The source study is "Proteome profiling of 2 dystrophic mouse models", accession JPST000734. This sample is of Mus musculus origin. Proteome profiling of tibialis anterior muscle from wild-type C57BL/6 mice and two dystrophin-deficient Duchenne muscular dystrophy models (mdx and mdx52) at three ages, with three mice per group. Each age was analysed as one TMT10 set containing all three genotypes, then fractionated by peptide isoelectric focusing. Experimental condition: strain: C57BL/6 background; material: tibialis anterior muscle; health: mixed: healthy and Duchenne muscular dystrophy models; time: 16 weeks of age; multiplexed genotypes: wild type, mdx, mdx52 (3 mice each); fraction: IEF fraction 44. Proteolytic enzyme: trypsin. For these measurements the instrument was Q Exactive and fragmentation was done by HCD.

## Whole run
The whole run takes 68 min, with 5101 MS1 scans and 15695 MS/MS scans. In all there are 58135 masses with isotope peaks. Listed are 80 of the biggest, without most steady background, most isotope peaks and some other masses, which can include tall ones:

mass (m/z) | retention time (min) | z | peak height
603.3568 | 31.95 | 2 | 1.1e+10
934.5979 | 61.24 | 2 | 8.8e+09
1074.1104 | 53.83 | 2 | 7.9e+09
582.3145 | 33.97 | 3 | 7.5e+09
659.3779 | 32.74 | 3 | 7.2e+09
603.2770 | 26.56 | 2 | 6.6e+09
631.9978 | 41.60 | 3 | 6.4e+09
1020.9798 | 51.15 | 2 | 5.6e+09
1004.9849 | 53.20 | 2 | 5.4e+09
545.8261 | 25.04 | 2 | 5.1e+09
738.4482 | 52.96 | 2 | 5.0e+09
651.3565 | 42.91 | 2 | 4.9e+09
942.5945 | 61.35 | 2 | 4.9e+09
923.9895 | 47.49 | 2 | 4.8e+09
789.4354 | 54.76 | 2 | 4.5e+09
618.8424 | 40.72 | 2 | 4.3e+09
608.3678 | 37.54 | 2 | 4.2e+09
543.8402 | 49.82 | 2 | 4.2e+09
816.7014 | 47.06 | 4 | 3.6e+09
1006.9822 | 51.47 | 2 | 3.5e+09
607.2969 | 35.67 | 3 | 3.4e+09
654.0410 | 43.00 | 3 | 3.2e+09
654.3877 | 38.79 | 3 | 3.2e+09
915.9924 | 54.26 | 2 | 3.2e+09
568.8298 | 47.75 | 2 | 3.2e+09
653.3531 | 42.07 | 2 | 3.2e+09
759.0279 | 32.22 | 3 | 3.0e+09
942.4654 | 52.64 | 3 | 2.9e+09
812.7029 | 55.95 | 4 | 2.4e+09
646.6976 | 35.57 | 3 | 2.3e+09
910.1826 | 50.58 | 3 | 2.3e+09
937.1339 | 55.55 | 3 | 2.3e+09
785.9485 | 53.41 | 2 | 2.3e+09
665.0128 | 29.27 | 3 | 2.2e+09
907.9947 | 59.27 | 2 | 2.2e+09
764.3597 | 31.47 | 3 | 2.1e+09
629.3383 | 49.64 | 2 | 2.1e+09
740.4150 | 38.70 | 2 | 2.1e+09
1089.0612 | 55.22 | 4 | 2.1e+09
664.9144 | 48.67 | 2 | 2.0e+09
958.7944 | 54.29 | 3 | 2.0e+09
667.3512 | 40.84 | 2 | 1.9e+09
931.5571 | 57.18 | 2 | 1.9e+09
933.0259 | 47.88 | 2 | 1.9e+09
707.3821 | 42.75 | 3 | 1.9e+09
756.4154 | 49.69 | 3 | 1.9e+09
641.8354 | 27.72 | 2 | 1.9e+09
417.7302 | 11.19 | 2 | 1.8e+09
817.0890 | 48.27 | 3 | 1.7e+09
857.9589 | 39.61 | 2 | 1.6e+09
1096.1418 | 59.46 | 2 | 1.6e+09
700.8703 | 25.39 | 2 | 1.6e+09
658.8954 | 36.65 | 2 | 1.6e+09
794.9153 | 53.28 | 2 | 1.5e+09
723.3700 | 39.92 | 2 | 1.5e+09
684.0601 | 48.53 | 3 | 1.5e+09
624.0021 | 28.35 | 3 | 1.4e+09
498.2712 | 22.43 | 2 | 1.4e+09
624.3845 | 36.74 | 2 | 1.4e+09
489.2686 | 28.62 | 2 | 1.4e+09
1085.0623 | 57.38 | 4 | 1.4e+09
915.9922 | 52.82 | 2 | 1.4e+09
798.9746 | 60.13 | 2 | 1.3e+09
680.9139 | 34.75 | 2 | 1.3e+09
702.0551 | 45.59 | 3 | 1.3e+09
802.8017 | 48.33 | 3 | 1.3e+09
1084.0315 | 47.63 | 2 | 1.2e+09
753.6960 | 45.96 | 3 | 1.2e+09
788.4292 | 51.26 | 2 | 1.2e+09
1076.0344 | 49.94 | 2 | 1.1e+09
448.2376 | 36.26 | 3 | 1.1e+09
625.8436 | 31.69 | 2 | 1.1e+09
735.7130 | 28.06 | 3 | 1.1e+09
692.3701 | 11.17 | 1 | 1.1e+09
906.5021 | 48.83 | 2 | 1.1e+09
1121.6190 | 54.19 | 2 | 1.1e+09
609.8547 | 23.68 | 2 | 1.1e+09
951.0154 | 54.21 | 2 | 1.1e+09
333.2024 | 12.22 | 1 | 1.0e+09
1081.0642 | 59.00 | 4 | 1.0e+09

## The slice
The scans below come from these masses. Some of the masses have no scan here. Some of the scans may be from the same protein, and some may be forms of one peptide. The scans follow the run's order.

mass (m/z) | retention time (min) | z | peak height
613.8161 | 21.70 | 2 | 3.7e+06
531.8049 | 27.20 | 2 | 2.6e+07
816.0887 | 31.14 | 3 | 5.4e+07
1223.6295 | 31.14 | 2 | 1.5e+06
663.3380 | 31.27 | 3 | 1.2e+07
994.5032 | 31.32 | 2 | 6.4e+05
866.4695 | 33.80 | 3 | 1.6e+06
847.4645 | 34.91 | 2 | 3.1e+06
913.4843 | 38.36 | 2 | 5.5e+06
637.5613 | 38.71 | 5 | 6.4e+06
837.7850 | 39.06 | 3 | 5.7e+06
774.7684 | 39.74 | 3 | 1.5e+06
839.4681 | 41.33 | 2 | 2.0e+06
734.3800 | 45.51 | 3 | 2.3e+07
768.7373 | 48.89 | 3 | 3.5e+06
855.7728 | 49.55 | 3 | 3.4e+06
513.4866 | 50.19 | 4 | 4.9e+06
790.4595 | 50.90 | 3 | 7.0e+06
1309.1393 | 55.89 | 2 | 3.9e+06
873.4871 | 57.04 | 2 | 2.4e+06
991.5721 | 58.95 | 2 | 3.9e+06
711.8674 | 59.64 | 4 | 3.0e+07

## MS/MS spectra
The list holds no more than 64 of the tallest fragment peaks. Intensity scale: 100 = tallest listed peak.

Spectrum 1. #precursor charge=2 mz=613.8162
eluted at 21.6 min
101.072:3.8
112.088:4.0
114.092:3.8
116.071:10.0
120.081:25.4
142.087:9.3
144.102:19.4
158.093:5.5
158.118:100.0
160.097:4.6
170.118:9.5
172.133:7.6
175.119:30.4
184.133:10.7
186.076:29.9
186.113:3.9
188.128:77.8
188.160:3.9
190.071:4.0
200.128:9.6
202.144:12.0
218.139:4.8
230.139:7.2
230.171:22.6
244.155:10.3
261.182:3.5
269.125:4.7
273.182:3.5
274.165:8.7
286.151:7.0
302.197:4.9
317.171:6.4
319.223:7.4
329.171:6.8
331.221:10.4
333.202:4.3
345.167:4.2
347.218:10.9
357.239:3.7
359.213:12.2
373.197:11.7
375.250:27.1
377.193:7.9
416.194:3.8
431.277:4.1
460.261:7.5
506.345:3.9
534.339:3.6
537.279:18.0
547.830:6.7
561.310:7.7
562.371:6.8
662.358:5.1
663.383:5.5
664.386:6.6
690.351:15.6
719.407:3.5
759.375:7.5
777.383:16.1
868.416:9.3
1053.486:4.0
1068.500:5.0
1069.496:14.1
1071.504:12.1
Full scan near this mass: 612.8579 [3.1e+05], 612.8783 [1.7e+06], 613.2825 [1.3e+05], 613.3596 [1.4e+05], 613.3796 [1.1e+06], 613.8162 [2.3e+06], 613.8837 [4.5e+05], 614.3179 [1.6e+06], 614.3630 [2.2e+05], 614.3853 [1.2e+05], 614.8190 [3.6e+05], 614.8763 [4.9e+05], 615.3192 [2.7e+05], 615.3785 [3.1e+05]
Possible peptides:
1. [TMT6plex]-ETTESFQR (99%)
Annotated peaks: imm Q (101.072), imm R-NH3 (112.088), imm F (120.081), y1-NH3+ (158.093), y1+ (175.119), tag ion (230.171), y2-NH3+ (286.151), a1+ (331.221), b1+ (359.213), b2+ (460.261), y4+ (537.279), b3+ (561.310), a4+ (662.358), b4+ (690.351), b5-H2O+ (759.375), b5+ (777.383), y7+ (868.416)

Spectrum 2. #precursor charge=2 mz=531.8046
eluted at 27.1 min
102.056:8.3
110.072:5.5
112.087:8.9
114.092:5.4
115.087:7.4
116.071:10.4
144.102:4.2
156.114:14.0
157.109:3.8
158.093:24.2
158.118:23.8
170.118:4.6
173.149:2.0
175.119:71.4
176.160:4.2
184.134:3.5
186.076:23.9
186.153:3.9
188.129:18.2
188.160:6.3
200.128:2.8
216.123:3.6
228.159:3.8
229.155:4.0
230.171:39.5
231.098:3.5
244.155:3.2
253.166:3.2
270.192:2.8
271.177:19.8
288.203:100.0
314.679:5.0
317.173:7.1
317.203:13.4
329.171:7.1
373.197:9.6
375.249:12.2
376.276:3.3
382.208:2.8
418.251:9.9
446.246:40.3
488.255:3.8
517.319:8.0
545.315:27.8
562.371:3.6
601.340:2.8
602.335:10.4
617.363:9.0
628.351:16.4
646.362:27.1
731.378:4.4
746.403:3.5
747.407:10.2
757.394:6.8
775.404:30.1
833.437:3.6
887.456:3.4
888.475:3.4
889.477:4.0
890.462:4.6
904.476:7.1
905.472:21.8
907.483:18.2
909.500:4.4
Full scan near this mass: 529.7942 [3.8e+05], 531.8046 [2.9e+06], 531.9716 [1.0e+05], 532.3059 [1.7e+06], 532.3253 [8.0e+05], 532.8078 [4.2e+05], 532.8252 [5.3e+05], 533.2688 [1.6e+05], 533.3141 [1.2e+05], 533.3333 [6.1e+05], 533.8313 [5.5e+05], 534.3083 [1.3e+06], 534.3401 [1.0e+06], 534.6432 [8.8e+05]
Possible peptides:
1. [TMT6plex]-SEVTELR (98%)
Annotated peaks: imm E (102.056), imm R-NH3 (112.087), y1-H2O+ (157.109), y1-NH3+ (158.093), y1+ (175.119), tag ion (230.171), internal TE (231.098), y2-H2O+ (270.192), y2-NH3+ (271.177), y2+ (288.203), b1+ (317.203), a2+ (418.251), b2+ (446.246), a3+ (517.319), b3+ (545.315), y5+ (617.363), b4-H2O+ (628.351), b4+ (646.362), y6+ (746.403), a5+ (747.407), b5-H2O+ (757.394), b5+ (775.404)

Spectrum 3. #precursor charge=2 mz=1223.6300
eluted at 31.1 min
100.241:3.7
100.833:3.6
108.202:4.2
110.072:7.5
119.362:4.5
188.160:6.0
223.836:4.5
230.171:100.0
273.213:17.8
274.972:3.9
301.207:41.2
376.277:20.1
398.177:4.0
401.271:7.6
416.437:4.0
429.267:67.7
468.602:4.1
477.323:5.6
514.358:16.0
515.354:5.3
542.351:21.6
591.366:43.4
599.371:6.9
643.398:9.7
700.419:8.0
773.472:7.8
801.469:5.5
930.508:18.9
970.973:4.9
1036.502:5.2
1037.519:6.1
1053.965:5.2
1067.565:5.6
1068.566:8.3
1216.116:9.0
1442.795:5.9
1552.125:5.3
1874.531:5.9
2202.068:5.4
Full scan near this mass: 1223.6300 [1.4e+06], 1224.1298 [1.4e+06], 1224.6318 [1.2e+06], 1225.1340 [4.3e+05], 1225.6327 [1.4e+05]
Possible peptides:
1. [TMT6plex]-AQITGTEHLTESENDNTK[TMT6plex] (99%)
Annotated peaks: imm H (110.072), tag ion (230.171), a1+ (273.213), b1+ (301.207), y1+ (376.277), a2+ (401.271), b2+ (429.267), y2+ (477.323), a3+ (514.358), b3+ (542.351), y3+ (591.366), b4+ (643.398), b5+ (700.419), a6+ (773.472), b6+ (801.469), b7+ (930.508), y7+ (1036.502), b8+ (1067.565)

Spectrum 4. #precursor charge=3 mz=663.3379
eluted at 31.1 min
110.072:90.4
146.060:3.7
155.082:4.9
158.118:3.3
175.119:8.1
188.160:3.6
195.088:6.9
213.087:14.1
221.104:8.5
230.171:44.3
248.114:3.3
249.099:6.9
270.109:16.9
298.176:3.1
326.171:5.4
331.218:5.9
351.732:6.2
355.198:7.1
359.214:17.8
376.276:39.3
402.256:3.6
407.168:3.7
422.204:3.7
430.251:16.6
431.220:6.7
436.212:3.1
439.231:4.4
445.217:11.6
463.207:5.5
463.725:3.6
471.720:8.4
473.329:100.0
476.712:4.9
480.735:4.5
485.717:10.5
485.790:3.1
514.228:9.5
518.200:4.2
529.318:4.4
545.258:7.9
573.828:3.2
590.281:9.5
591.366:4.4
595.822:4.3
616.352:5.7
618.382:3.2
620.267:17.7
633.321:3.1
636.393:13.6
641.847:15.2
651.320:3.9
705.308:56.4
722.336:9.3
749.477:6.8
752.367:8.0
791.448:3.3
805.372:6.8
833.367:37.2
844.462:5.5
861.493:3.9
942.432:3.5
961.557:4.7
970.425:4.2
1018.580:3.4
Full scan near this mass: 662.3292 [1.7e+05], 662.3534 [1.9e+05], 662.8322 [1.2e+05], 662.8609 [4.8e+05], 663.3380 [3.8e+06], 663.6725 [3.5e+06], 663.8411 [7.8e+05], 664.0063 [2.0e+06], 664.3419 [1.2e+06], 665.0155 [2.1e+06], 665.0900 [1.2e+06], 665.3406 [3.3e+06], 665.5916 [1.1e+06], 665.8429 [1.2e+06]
Possible peptides:
1. [TMT6plex]-EAC[Carbamidomethyl]DQHGPDIYPK[TMT6plex] (99%)
Annotated peaks: imm H (110.072), internal GP (155.082), internal HG (195.088), internal PD (213.087), tag ion (230.171), internal GPD (270.109), internal PDI (326.171), a1+ (331.218), b1+ (359.214), y1+ (376.276), a2+ (402.256), internal HGPD (407.168), b2+ (430.251), y2+ (473.329), b6-H2O++ (476.712), b6++ (485.717), b7++ (514.228), b3+ (590.281), y3-H2O+ (618.382), b9++ (620.267), y3+ (636.393), b4+ (705.308), y4+ (749.477), a5+ (805.372), b5+ (833.367), a6+ (942.432), y6+ (961.557), b6+ (970.425), y7+ (1018.580)

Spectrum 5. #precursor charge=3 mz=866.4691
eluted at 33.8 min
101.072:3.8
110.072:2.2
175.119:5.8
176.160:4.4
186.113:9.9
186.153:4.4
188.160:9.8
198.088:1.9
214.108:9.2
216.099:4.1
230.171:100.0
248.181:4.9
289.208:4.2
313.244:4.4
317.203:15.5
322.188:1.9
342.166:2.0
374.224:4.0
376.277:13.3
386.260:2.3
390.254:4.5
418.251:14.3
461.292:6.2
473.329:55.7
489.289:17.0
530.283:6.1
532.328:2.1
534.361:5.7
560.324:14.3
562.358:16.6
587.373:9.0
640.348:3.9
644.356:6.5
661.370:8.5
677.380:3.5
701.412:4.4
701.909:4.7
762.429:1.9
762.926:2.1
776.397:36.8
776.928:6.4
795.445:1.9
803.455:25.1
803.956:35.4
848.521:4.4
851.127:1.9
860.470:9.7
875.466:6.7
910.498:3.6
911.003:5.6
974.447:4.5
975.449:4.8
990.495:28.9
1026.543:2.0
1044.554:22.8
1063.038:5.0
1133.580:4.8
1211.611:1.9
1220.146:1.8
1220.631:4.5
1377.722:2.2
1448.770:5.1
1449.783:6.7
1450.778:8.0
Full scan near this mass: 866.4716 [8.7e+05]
Possible peptides:
1. [TMT6plex]-STAATDVN[Deamidated]GFK[TMT6plex]PSGSENPK[TMT6plex] isolated at M+2 (90%)
Annotated peaks: tag ion (230.171), a1+ (289.208), b1+ (317.203), y1+ (376.277), a2+ (390.254), b2+ (418.251), a3+ (461.292), y2+ (473.329), b3+ (489.289), a4+ (532.328), b4+ (560.324), internal GFK[TMT6plex] (562.358), y3+ (587.373), b5+ (661.370), internal N[Deamidated]GFK[TMT6plex] (677.380), y9++ (701.412), y9++ iso1 (701.909), b6+ (776.397), y5+ (803.455), y6+ (860.470), b7+ (875.466), y13++ (910.498), y13++ iso1 (911.003), b8+ (990.495), y8-H2O+ (1026.543), y8+ (1044.554)

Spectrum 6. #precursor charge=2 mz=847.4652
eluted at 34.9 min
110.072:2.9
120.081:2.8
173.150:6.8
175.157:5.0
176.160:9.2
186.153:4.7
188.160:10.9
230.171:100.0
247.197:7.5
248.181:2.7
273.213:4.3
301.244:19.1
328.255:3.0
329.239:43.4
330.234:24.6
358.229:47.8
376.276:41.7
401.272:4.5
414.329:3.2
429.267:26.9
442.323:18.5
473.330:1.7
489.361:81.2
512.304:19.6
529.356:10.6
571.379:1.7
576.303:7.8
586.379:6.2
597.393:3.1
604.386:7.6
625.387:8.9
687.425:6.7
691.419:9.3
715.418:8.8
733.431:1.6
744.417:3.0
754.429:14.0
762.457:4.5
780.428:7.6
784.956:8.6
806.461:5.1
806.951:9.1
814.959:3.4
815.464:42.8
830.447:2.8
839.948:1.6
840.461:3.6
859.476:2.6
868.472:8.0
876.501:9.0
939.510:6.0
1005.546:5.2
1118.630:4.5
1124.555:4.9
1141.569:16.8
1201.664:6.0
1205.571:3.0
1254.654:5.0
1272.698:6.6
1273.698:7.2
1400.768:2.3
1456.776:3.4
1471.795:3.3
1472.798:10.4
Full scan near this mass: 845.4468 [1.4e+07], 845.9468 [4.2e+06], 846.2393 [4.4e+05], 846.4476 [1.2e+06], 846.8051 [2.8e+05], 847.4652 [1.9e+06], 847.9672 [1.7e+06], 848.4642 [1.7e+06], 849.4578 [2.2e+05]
Possible peptides:
1. [TMT6plex]-QAM[Oxidation]LENASDIK[TMT6plex] (99%)
Annotated peaks: tag ion (230.171), a1+ (330.234), b1+ (358.229), y1+ (376.276), a2+ (401.272), b2+ (429.267), y2+ (489.361), b3-CH4SO+ (512.304), b3+ (576.303), y3-H2O+ (586.379), y3+ (604.386), b4-CH4SO+ (625.387), y4+ (691.419), b5-CH4SO+ (754.429), y5+ (762.457), prec-CH4SO++ (815.464), y6-NH3+ (859.476), b6-CH4SO+ (868.472), y6+ (876.501), b7-CH4SO+ (939.510), y7+ (1005.546), y8+ (1118.630), b9-CH4SO+ (1141.569), y9-CH4SO+ (1201.664), b9+ (1205.571), b10-CH4SO+ (1254.654), y10-CH4SO+ (1272.698), y10-CH4SO+ iso1 (1273.698)

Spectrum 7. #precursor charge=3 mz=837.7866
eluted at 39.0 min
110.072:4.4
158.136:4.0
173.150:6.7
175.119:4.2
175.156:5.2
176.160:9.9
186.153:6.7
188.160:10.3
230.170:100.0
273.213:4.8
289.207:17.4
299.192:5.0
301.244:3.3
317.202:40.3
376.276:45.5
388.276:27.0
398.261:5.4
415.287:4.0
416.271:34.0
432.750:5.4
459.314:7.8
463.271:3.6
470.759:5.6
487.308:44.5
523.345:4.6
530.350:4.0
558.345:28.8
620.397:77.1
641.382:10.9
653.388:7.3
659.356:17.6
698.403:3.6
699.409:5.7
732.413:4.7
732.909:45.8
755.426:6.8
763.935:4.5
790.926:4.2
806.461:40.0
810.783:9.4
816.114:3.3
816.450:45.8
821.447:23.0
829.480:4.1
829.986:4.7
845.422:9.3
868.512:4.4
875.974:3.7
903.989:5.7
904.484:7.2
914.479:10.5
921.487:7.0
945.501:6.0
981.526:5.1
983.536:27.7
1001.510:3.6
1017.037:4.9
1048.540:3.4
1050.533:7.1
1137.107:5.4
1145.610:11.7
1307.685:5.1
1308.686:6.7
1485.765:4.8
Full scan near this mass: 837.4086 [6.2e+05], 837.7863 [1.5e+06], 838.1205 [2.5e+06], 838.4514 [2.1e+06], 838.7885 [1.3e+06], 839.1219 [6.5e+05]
Possible peptides:
1. [TMT6plex]-SVAAM[Oxidation]GGIDGK[TMT6plex]EDGEPFK[TMT6plex] (99%)
Annotated peaks: tag ion (230.170), a1+ (289.207), b1+ (317.202), y1+ (376.276), a2+ (388.276), b2-H2O+ (398.261), internal GK[TMT6plex] (415.287), b2+ (416.271), a3+ (459.314), b3+ (487.308), y2+ (523.345), a4+ (530.350), b4+ (558.345), y3+ (620.397), b5-CH4SO+ (641.382), internal DGK[TMT6plex]E (659.356), b6-CH4SO+ (698.403), y4-NH3+ (732.413), y9++ (732.909), b7-CH4SO+ (755.426), y5+ (806.461), prec-CH4SO+++ (816.450), b8-CH4SO+ (868.512), y13++ (903.989), y13++ iso1 (904.484), y6+ (921.487), b9-CH4SO+ (983.536), y16++ (1048.540), y7+ (1050.533)

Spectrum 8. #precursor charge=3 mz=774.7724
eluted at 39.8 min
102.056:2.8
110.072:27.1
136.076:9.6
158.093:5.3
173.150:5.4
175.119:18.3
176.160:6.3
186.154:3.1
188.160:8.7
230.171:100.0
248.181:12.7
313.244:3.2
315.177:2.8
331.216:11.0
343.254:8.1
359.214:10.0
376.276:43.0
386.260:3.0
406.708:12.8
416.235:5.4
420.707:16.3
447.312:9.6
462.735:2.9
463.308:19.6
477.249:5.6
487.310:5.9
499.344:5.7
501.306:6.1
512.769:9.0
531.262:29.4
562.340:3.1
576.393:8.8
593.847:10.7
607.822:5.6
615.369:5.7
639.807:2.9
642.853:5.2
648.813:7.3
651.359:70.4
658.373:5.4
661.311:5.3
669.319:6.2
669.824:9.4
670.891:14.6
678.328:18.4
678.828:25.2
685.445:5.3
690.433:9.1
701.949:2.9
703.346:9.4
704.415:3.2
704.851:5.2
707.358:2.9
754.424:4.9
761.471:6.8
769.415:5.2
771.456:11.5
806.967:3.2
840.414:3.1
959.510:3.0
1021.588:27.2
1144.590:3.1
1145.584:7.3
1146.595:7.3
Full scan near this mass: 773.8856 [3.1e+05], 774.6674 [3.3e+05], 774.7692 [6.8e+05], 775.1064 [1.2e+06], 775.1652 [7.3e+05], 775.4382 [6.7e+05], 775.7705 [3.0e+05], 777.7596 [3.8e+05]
Possible peptides:
1. [TMT6plex]-EGDLK[TMT6plex]ANDPYANLSK[TMT6plex] (99%)
Annotated peaks: imm E (102.056), imm Y (136.076), tag ion (230.171), a1+ (331.216), b1+ (359.214), y1+ (376.276), b2+ (416.235), y2+ (463.308), b5++ (501.306), b3+ (531.262), y3+ (576.393), b7++ (593.847), b8++ (651.359), internal K[TMT6plex]AND (658.373), y4+ (690.433), y5+ (761.471), y7+ (1021.588)

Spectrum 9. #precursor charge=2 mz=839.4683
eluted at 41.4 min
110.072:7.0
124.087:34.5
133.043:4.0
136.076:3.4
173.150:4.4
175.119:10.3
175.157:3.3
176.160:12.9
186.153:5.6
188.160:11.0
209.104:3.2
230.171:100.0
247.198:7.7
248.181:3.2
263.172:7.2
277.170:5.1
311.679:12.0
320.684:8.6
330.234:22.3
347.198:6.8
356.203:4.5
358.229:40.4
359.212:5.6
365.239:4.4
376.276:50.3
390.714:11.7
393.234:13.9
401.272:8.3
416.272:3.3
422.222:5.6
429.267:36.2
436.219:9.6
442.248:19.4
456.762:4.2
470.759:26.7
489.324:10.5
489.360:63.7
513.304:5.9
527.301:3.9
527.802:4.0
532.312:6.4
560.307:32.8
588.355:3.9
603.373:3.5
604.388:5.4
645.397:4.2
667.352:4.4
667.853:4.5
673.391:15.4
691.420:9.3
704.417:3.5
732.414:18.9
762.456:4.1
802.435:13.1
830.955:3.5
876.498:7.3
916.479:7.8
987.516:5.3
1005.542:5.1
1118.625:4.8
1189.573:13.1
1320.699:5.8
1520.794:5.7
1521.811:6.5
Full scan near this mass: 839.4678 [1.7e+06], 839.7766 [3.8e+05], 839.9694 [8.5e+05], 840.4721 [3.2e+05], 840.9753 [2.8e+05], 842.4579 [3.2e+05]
Relative to scan 6, the neutral mass is about 15.99 Da lighter. Shared peaks include scan 6's y1+, y2+, y3+, y4+, y5+, y6+, y7+ and y8+. Moved by the same mass: scan 6's b3+ to 560.307, b9+ to 1189.573.
Possible peptides:
1. [TMT6plex]-QAMLENASDIK[TMT6plex] (99%)
Annotated peaks: tag ion (230.171), a1+ (330.234), b1+ (358.229), y1+ (376.276), a2+ (401.272), b2+ (429.267), y2+ (489.360), a3+ (532.312), b3+ (560.307), y3+ (604.388), a4+ (645.397), b4+ (673.391), y4+ (691.420), y5+ (762.456), b5+ (802.435), prec-NH3++ (830.955), y6+ (876.498), b6+ (916.479), b7+ (987.516), y7+ (1005.542), y8+ (1118.625), b9+ (1189.573), y10+ (1320.699)

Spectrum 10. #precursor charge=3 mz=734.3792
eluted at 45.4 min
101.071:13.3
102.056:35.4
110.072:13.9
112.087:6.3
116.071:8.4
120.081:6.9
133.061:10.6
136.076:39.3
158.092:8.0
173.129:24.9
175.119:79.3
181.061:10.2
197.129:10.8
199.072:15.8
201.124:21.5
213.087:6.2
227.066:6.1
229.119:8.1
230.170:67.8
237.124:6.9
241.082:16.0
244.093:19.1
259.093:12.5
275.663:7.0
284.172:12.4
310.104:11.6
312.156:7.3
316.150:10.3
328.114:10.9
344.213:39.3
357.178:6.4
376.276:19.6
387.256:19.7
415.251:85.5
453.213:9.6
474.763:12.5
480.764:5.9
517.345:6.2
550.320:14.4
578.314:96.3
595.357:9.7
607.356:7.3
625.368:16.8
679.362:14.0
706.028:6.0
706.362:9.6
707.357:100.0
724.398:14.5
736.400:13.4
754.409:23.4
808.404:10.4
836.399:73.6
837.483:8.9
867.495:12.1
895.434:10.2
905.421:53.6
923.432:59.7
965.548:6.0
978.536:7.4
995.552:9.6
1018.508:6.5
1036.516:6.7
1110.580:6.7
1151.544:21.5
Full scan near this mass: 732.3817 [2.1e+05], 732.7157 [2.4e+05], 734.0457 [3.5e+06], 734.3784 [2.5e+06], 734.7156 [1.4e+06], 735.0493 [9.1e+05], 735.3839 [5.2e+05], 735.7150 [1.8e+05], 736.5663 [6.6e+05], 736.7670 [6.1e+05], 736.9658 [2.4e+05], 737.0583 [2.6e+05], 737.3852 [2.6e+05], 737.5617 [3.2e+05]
Possible peptides: unassigned

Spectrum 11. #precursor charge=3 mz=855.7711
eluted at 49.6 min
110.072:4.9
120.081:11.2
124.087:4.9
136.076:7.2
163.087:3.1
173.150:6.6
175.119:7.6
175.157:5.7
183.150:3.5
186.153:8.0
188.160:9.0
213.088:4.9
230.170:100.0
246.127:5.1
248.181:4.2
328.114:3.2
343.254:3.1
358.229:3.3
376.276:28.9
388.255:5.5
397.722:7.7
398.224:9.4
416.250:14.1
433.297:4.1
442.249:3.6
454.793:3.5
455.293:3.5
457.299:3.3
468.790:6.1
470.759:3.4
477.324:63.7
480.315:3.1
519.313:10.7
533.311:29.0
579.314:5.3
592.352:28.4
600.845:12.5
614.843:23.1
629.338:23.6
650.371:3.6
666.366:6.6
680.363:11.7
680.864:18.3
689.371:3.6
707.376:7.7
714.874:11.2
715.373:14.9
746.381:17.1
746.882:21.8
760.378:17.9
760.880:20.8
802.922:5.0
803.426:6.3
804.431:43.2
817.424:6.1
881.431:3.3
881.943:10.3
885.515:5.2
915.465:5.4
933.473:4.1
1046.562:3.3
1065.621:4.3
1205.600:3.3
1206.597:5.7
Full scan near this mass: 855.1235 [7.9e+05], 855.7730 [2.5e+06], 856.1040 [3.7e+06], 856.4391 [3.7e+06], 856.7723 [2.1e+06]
Possible peptides:
1. [TMT6plex]-WYK[TMT6plex]EYMC[Carbamidomethyl]IEPDDTK[TMT6plex] (99%)
Annotated peaks: imm Y (136.076), internal PD (213.088), tag ion (230.170), internal PDD (328.114), y1+ (376.276), a1+ (388.255), b1+ (416.250), b3++ (468.790), y2+ (477.324), b4++ (533.311), b2+ (579.314), y3+ (592.352), b5++ (614.843), internal YK[TMT6plex]E (650.371), b6++ (680.363), b6++ iso1 (680.864), y4-H2O+ (689.371), y4+ (707.376), b7++ (760.378), b7++ iso1 (760.880), y5+ (804.431), y6-H2O+ (915.465), y6+ (933.473), y7+ (1046.562), b4+ (1065.621), y8+ (1206.597)

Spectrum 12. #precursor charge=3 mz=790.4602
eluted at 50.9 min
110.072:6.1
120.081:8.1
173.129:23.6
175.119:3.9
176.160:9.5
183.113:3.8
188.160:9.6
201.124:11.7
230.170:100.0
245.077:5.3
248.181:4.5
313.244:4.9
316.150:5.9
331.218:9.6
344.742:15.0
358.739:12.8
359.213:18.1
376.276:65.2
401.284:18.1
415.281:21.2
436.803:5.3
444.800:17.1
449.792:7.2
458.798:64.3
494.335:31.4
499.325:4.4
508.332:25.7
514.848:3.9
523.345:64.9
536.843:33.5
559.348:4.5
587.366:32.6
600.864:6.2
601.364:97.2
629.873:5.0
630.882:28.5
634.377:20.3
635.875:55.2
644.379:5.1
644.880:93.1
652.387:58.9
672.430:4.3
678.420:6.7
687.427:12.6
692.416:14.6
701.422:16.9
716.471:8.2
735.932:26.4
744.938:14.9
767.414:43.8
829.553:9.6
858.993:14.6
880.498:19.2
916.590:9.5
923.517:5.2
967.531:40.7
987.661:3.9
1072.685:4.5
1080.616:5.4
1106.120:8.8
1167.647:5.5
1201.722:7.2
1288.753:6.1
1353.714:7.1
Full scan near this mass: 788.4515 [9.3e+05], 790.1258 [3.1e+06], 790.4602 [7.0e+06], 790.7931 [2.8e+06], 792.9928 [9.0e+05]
Possible peptides:
1. [TMT6plex]-EK[TMT6plex]LSVGESISLDEFK[TMT6plex] isolated at M+1 (99%)
Annotated peaks: imm F (120.081), internal LS-CO (173.129), internal LS-H2O (183.113), internal LS (201.124), tag ion (230.170), internal DE (245.077), internal SLD (316.150), a1+ (331.218), b2++ (358.739), b1+ (359.213), y1+ (376.276), b3++ (415.281), b4-H2O++ (449.792), b4++ (458.798), b5-H2O++ (499.325), b5++ (508.332), y2+ (523.345), b6++ (536.843), b7++ (601.364), y3-H2O+ (634.377), b8-H2O++ (635.875), b8++ (644.880), y3+ (652.387), b9-H2O++ (692.416), b9++ (701.422), b2+ (716.471), b10-H2O++ (735.932), b10++ (744.938), y4+ (767.414), b3+ (829.553), b12++ (858.993), y5+ (880.498), b4+ (916.590), b13++ (923.517), y6+ (967.531), b6+ (1072.685), y7+ (1080.616), y8+ (1167.647), b7+ (1201.722), b8+ (1288.753), y10+ (1353.714)

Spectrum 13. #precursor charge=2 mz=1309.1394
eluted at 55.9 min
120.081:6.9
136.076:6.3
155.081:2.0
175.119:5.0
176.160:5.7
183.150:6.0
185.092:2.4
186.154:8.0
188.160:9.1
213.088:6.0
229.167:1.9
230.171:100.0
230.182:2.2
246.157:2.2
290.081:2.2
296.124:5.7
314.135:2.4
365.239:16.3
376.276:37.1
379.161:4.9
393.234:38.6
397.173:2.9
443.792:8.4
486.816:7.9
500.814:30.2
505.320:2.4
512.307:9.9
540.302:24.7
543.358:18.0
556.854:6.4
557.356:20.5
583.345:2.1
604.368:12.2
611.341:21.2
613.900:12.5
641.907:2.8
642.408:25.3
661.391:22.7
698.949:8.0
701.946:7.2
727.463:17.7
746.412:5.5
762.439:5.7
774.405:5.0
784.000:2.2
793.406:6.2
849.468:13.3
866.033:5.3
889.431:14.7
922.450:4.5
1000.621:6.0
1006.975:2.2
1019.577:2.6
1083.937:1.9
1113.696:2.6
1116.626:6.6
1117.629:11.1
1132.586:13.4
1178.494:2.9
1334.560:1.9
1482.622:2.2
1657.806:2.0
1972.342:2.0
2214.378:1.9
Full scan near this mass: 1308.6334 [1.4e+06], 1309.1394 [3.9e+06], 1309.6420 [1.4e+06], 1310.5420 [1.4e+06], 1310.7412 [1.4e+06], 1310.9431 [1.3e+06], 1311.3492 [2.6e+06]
Possible peptides:
1. [TMT6plex]-YFAYDC[Carbamidomethyl]ESSFPGISTGPMK[TMT6plex] isolated at M+2 (99%)
Annotated peaks: imm F (120.081), imm Y (136.076), tag ion (230.171), a1+ (365.239), y1+ (376.276), b1+ (393.234), a2+ (512.307), b2+ (540.302), a3+ (583.345), y3+ (604.368), b3+ (611.341), y4+ (661.391), a4+ (746.412), y5+ (762.439), b4+ (774.405), y6+ (849.468), b5+ (889.431), y8+ (1019.577), y9+ (1116.626), y9+ iso1 (1117.629), b7+ (1178.494), b9-H2O+ (1334.560)

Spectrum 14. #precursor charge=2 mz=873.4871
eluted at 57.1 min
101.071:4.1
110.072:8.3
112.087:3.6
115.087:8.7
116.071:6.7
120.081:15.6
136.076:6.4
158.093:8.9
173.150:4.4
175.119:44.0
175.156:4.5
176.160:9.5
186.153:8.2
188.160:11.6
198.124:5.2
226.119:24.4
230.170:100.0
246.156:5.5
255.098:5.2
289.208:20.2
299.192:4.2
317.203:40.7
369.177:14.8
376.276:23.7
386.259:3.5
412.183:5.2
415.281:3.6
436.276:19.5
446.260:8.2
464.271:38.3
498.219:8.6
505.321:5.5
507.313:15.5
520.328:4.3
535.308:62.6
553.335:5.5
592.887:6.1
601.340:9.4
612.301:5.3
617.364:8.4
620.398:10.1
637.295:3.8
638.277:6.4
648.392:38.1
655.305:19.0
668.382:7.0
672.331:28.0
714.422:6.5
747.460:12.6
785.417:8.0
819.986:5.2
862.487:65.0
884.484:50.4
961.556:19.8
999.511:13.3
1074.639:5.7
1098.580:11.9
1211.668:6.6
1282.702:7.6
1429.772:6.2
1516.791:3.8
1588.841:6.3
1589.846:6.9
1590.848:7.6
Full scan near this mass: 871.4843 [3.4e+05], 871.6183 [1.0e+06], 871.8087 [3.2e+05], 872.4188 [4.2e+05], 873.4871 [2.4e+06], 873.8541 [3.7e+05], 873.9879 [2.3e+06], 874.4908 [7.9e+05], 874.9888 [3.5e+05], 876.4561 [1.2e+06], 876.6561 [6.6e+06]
Possible peptides:
1. [TMT6plex]-SFAIVDVIPQE[Methyl]ER (45%)
2. [TMT6plex]-SFAIVDVIPQEE[Methyl]R (45%)
Annotated peaks for the leading candidate: imm Q (101.071), imm R-NH3 (112.087), imm F (120.081), y1-NH3+ (158.093), y1+ (175.119), internal PQ-CO (198.124), internal PQ (226.119), tag ion (230.170), a1+ (289.208), b1+ (317.203), internal PQE[Methyl] (369.177), a2+ (436.276), b2-H2O+ (446.260), b2+ (464.271), internal PQE[Methyl]E (498.219), a3+ (507.313), b3+ (535.308), a4+ (620.398), b4+ (648.392), y5-NH3+ (655.305), y5+ (672.331), b5+ (747.460), y6+ (785.417), b6+ (862.487), y7+ (884.484), b7+ (961.556), y8+ (999.511), b8+ (1074.639), y9+ (1098.580), y10+ (1211.668), y11+ (1282.702), y12+ (1429.772)

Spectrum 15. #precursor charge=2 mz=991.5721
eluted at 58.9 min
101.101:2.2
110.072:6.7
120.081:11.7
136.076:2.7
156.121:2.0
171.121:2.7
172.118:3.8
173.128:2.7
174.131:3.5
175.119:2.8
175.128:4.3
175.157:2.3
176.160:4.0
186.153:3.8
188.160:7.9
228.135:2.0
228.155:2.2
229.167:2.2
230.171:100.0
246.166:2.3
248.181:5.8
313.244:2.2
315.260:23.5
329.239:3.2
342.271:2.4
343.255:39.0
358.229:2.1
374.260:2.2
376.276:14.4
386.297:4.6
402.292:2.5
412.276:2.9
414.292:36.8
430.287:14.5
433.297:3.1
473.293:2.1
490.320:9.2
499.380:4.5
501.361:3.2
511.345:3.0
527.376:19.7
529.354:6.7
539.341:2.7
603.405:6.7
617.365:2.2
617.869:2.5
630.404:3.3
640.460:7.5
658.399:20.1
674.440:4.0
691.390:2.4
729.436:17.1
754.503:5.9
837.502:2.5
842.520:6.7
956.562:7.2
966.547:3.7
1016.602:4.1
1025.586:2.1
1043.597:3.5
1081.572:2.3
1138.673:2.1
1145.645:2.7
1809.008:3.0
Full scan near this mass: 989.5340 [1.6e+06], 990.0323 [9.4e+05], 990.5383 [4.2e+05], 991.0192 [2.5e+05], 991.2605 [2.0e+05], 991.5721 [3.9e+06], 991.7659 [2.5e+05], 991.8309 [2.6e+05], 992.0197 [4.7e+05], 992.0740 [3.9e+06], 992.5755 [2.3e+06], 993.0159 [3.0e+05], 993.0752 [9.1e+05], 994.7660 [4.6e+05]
Possible peptides:
1. [TMT6plex]-IAILNFDEYALNK[TMT6plex] (99%)
Annotated peaks: imm F (120.081), imm Y (136.076), internal LN (228.135), tag ion (230.171), a1+ (315.260), b1+ (343.255), y1+ (376.276), a2+ (386.297), b2+ (414.292), y2-NH3+ (473.293), y2+ (490.320), a3+ (499.380), b3+ (527.376), y3+ (603.405), b4+ (640.460), y4+ (674.440), b5+ (754.503), y5+ (837.502), y6+ (966.547), b7+ (1016.602), y7+ (1081.572), b8+ (1145.645)

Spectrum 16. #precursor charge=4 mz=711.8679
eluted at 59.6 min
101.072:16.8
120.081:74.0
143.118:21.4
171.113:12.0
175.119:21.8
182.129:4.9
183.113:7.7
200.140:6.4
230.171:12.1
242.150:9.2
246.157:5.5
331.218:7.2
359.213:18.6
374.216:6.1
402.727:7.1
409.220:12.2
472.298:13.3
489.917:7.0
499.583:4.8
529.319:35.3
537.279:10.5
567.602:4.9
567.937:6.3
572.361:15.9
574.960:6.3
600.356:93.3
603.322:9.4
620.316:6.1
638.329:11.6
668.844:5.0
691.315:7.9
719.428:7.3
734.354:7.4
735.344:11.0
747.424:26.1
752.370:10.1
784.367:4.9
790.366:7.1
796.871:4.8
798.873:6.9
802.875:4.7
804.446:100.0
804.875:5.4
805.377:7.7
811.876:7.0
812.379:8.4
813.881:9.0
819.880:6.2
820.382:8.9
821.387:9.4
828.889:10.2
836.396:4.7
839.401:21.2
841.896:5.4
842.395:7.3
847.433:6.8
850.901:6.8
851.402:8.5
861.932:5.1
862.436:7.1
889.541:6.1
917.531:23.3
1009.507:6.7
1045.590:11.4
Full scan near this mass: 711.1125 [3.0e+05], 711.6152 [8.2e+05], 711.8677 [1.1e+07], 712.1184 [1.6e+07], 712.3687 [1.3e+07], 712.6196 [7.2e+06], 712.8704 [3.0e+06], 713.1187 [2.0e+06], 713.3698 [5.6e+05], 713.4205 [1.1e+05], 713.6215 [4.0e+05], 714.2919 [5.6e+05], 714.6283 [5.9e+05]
Possible peptides:
1. [TMT6plex]-ELGAFGLQVPSELGGLGLSNTQYAR with a calcium ion in place of two protons (+37.947 Da); the site is not settled (90%)
Annotated peaks: imm Q (101.072), imm F (120.081), internal LG-CO (143.118), internal LG (171.113), y1+ (175.119), tag ion (230.171), internal LQ (242.150), y2+ (246.157), a1+ (331.218), b1+ (359.213), y3+ (409.220), b2+ (472.298), b3+ (529.319), y4+ (537.279), a4+ (572.361), b4+ (600.356), y5-H2O+ (620.316), y5+ (638.329), a5+ (719.428), y6-H2O+ (734.354), y6-NH3+ (735.344), b5+ (747.424), y6+ (752.370), b6+ (804.446), y7-H2O+ (821.387), y7+ (839.401), y16-H2O++ (841.896), y16-NH3++ (842.395), y16++ (850.901), y16++ iso1 (851.402), a7+ (889.541), b7+ (917.531), y9+ (1009.507), b8+ (1045.590)

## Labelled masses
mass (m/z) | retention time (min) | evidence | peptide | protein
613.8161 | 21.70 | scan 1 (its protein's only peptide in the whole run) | [TMT6plex]-ETTESFQR | Ctbs (rests on one peptide)
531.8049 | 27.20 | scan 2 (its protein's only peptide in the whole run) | [TMT6plex]-SEVTELR | KRT16 of Homo sapiens (or a close relative), a contaminant (rests on one peptide)
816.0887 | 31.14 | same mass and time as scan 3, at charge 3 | [TMT6plex]-AQITGTEHLTESENDNTK[TMT6plex] | Pdlim5
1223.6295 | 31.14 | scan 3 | [TMT6plex]-AQITGTEHLTESENDNTK[TMT6plex] | Pdlim5
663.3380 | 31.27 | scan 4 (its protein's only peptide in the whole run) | [TMT6plex]-EAC[Carbamidomethyl]DQHGPDIYPK[TMT6plex] | Cpox (rests on one peptide)
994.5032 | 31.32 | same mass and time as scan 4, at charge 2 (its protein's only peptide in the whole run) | [TMT6plex]-EAC[Carbamidomethyl]DQHGPDIYPK[TMT6plex] | Cpox (rests on one peptide)
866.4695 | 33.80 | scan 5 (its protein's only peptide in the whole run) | [TMT6plex]-STAATDVN[Deamidated]GFK[TMT6plex]PSGSENPK[TMT6plex] isolated at M+2 | Otud4 (rests on one peptide)
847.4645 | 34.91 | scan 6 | [TMT6plex]-QAM[Oxidation]LENASDIK[TMT6plex] | Abcf1
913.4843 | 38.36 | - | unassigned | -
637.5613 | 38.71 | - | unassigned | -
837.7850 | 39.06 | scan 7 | [TMT6plex]-SVAAM[Oxidation]GGIDGK[TMT6plex]EDGEPFK[TMT6plex] | Nrap
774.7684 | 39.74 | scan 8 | [TMT6plex]-EGDLK[TMT6plex]ANDPYANLSK[TMT6plex] | Abcf1
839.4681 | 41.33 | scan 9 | [TMT6plex]-QAMLENASDIK[TMT6plex] | Abcf1
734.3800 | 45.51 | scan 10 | unassigned | -
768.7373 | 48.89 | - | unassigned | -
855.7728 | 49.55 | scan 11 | [TMT6plex]-WYK[TMT6plex]EYMC[Carbamidomethyl]IEPDDTK[TMT6plex] | Ttn (or a close relative)
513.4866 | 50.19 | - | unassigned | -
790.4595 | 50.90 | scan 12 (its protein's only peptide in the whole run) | [TMT6plex]-EK[TMT6plex]LSVGESISLDEFK[TMT6plex] isolated at M+1 | Micu2 (rests on one peptide)
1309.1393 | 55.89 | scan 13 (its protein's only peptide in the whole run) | [TMT6plex]-YFAYDC[Carbamidomethyl]ESSFPGISTGPMK[TMT6plex] isolated at M+2 | Lamb1 (rests on one peptide)
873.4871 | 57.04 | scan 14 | [TMT6plex]-SFAIVDVIPQE[Methyl]ER (site uncertain) | Ttn (or a close relative)
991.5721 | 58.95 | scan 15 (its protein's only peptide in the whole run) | [TMT6plex]-IAILNFDEYALNK[TMT6plex] | Fhod3 (rests on one peptide)
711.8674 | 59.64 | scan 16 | [TMT6plex]-ELGAFGLQVPSELGGLGLSNTQYAR + a calcium ion in place of two protons (+37.947 Da) (site open) | Acadvl

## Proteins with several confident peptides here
- Scans 6, 8 and 9: 2 peptides of ATP-binding cassette sub-family F member 1 (Abcf1, Q6P542). These scans cover residues 233-247 and 287-297 of its 837 residues.
- Scans 11 and 14: 2 peptides of Isoform 3 of Titin (Ttn, A2ASS6-3). These scans cover residues 5170-5182 and 5317-5330 of its 5508 residues. Each could also come from a close relative.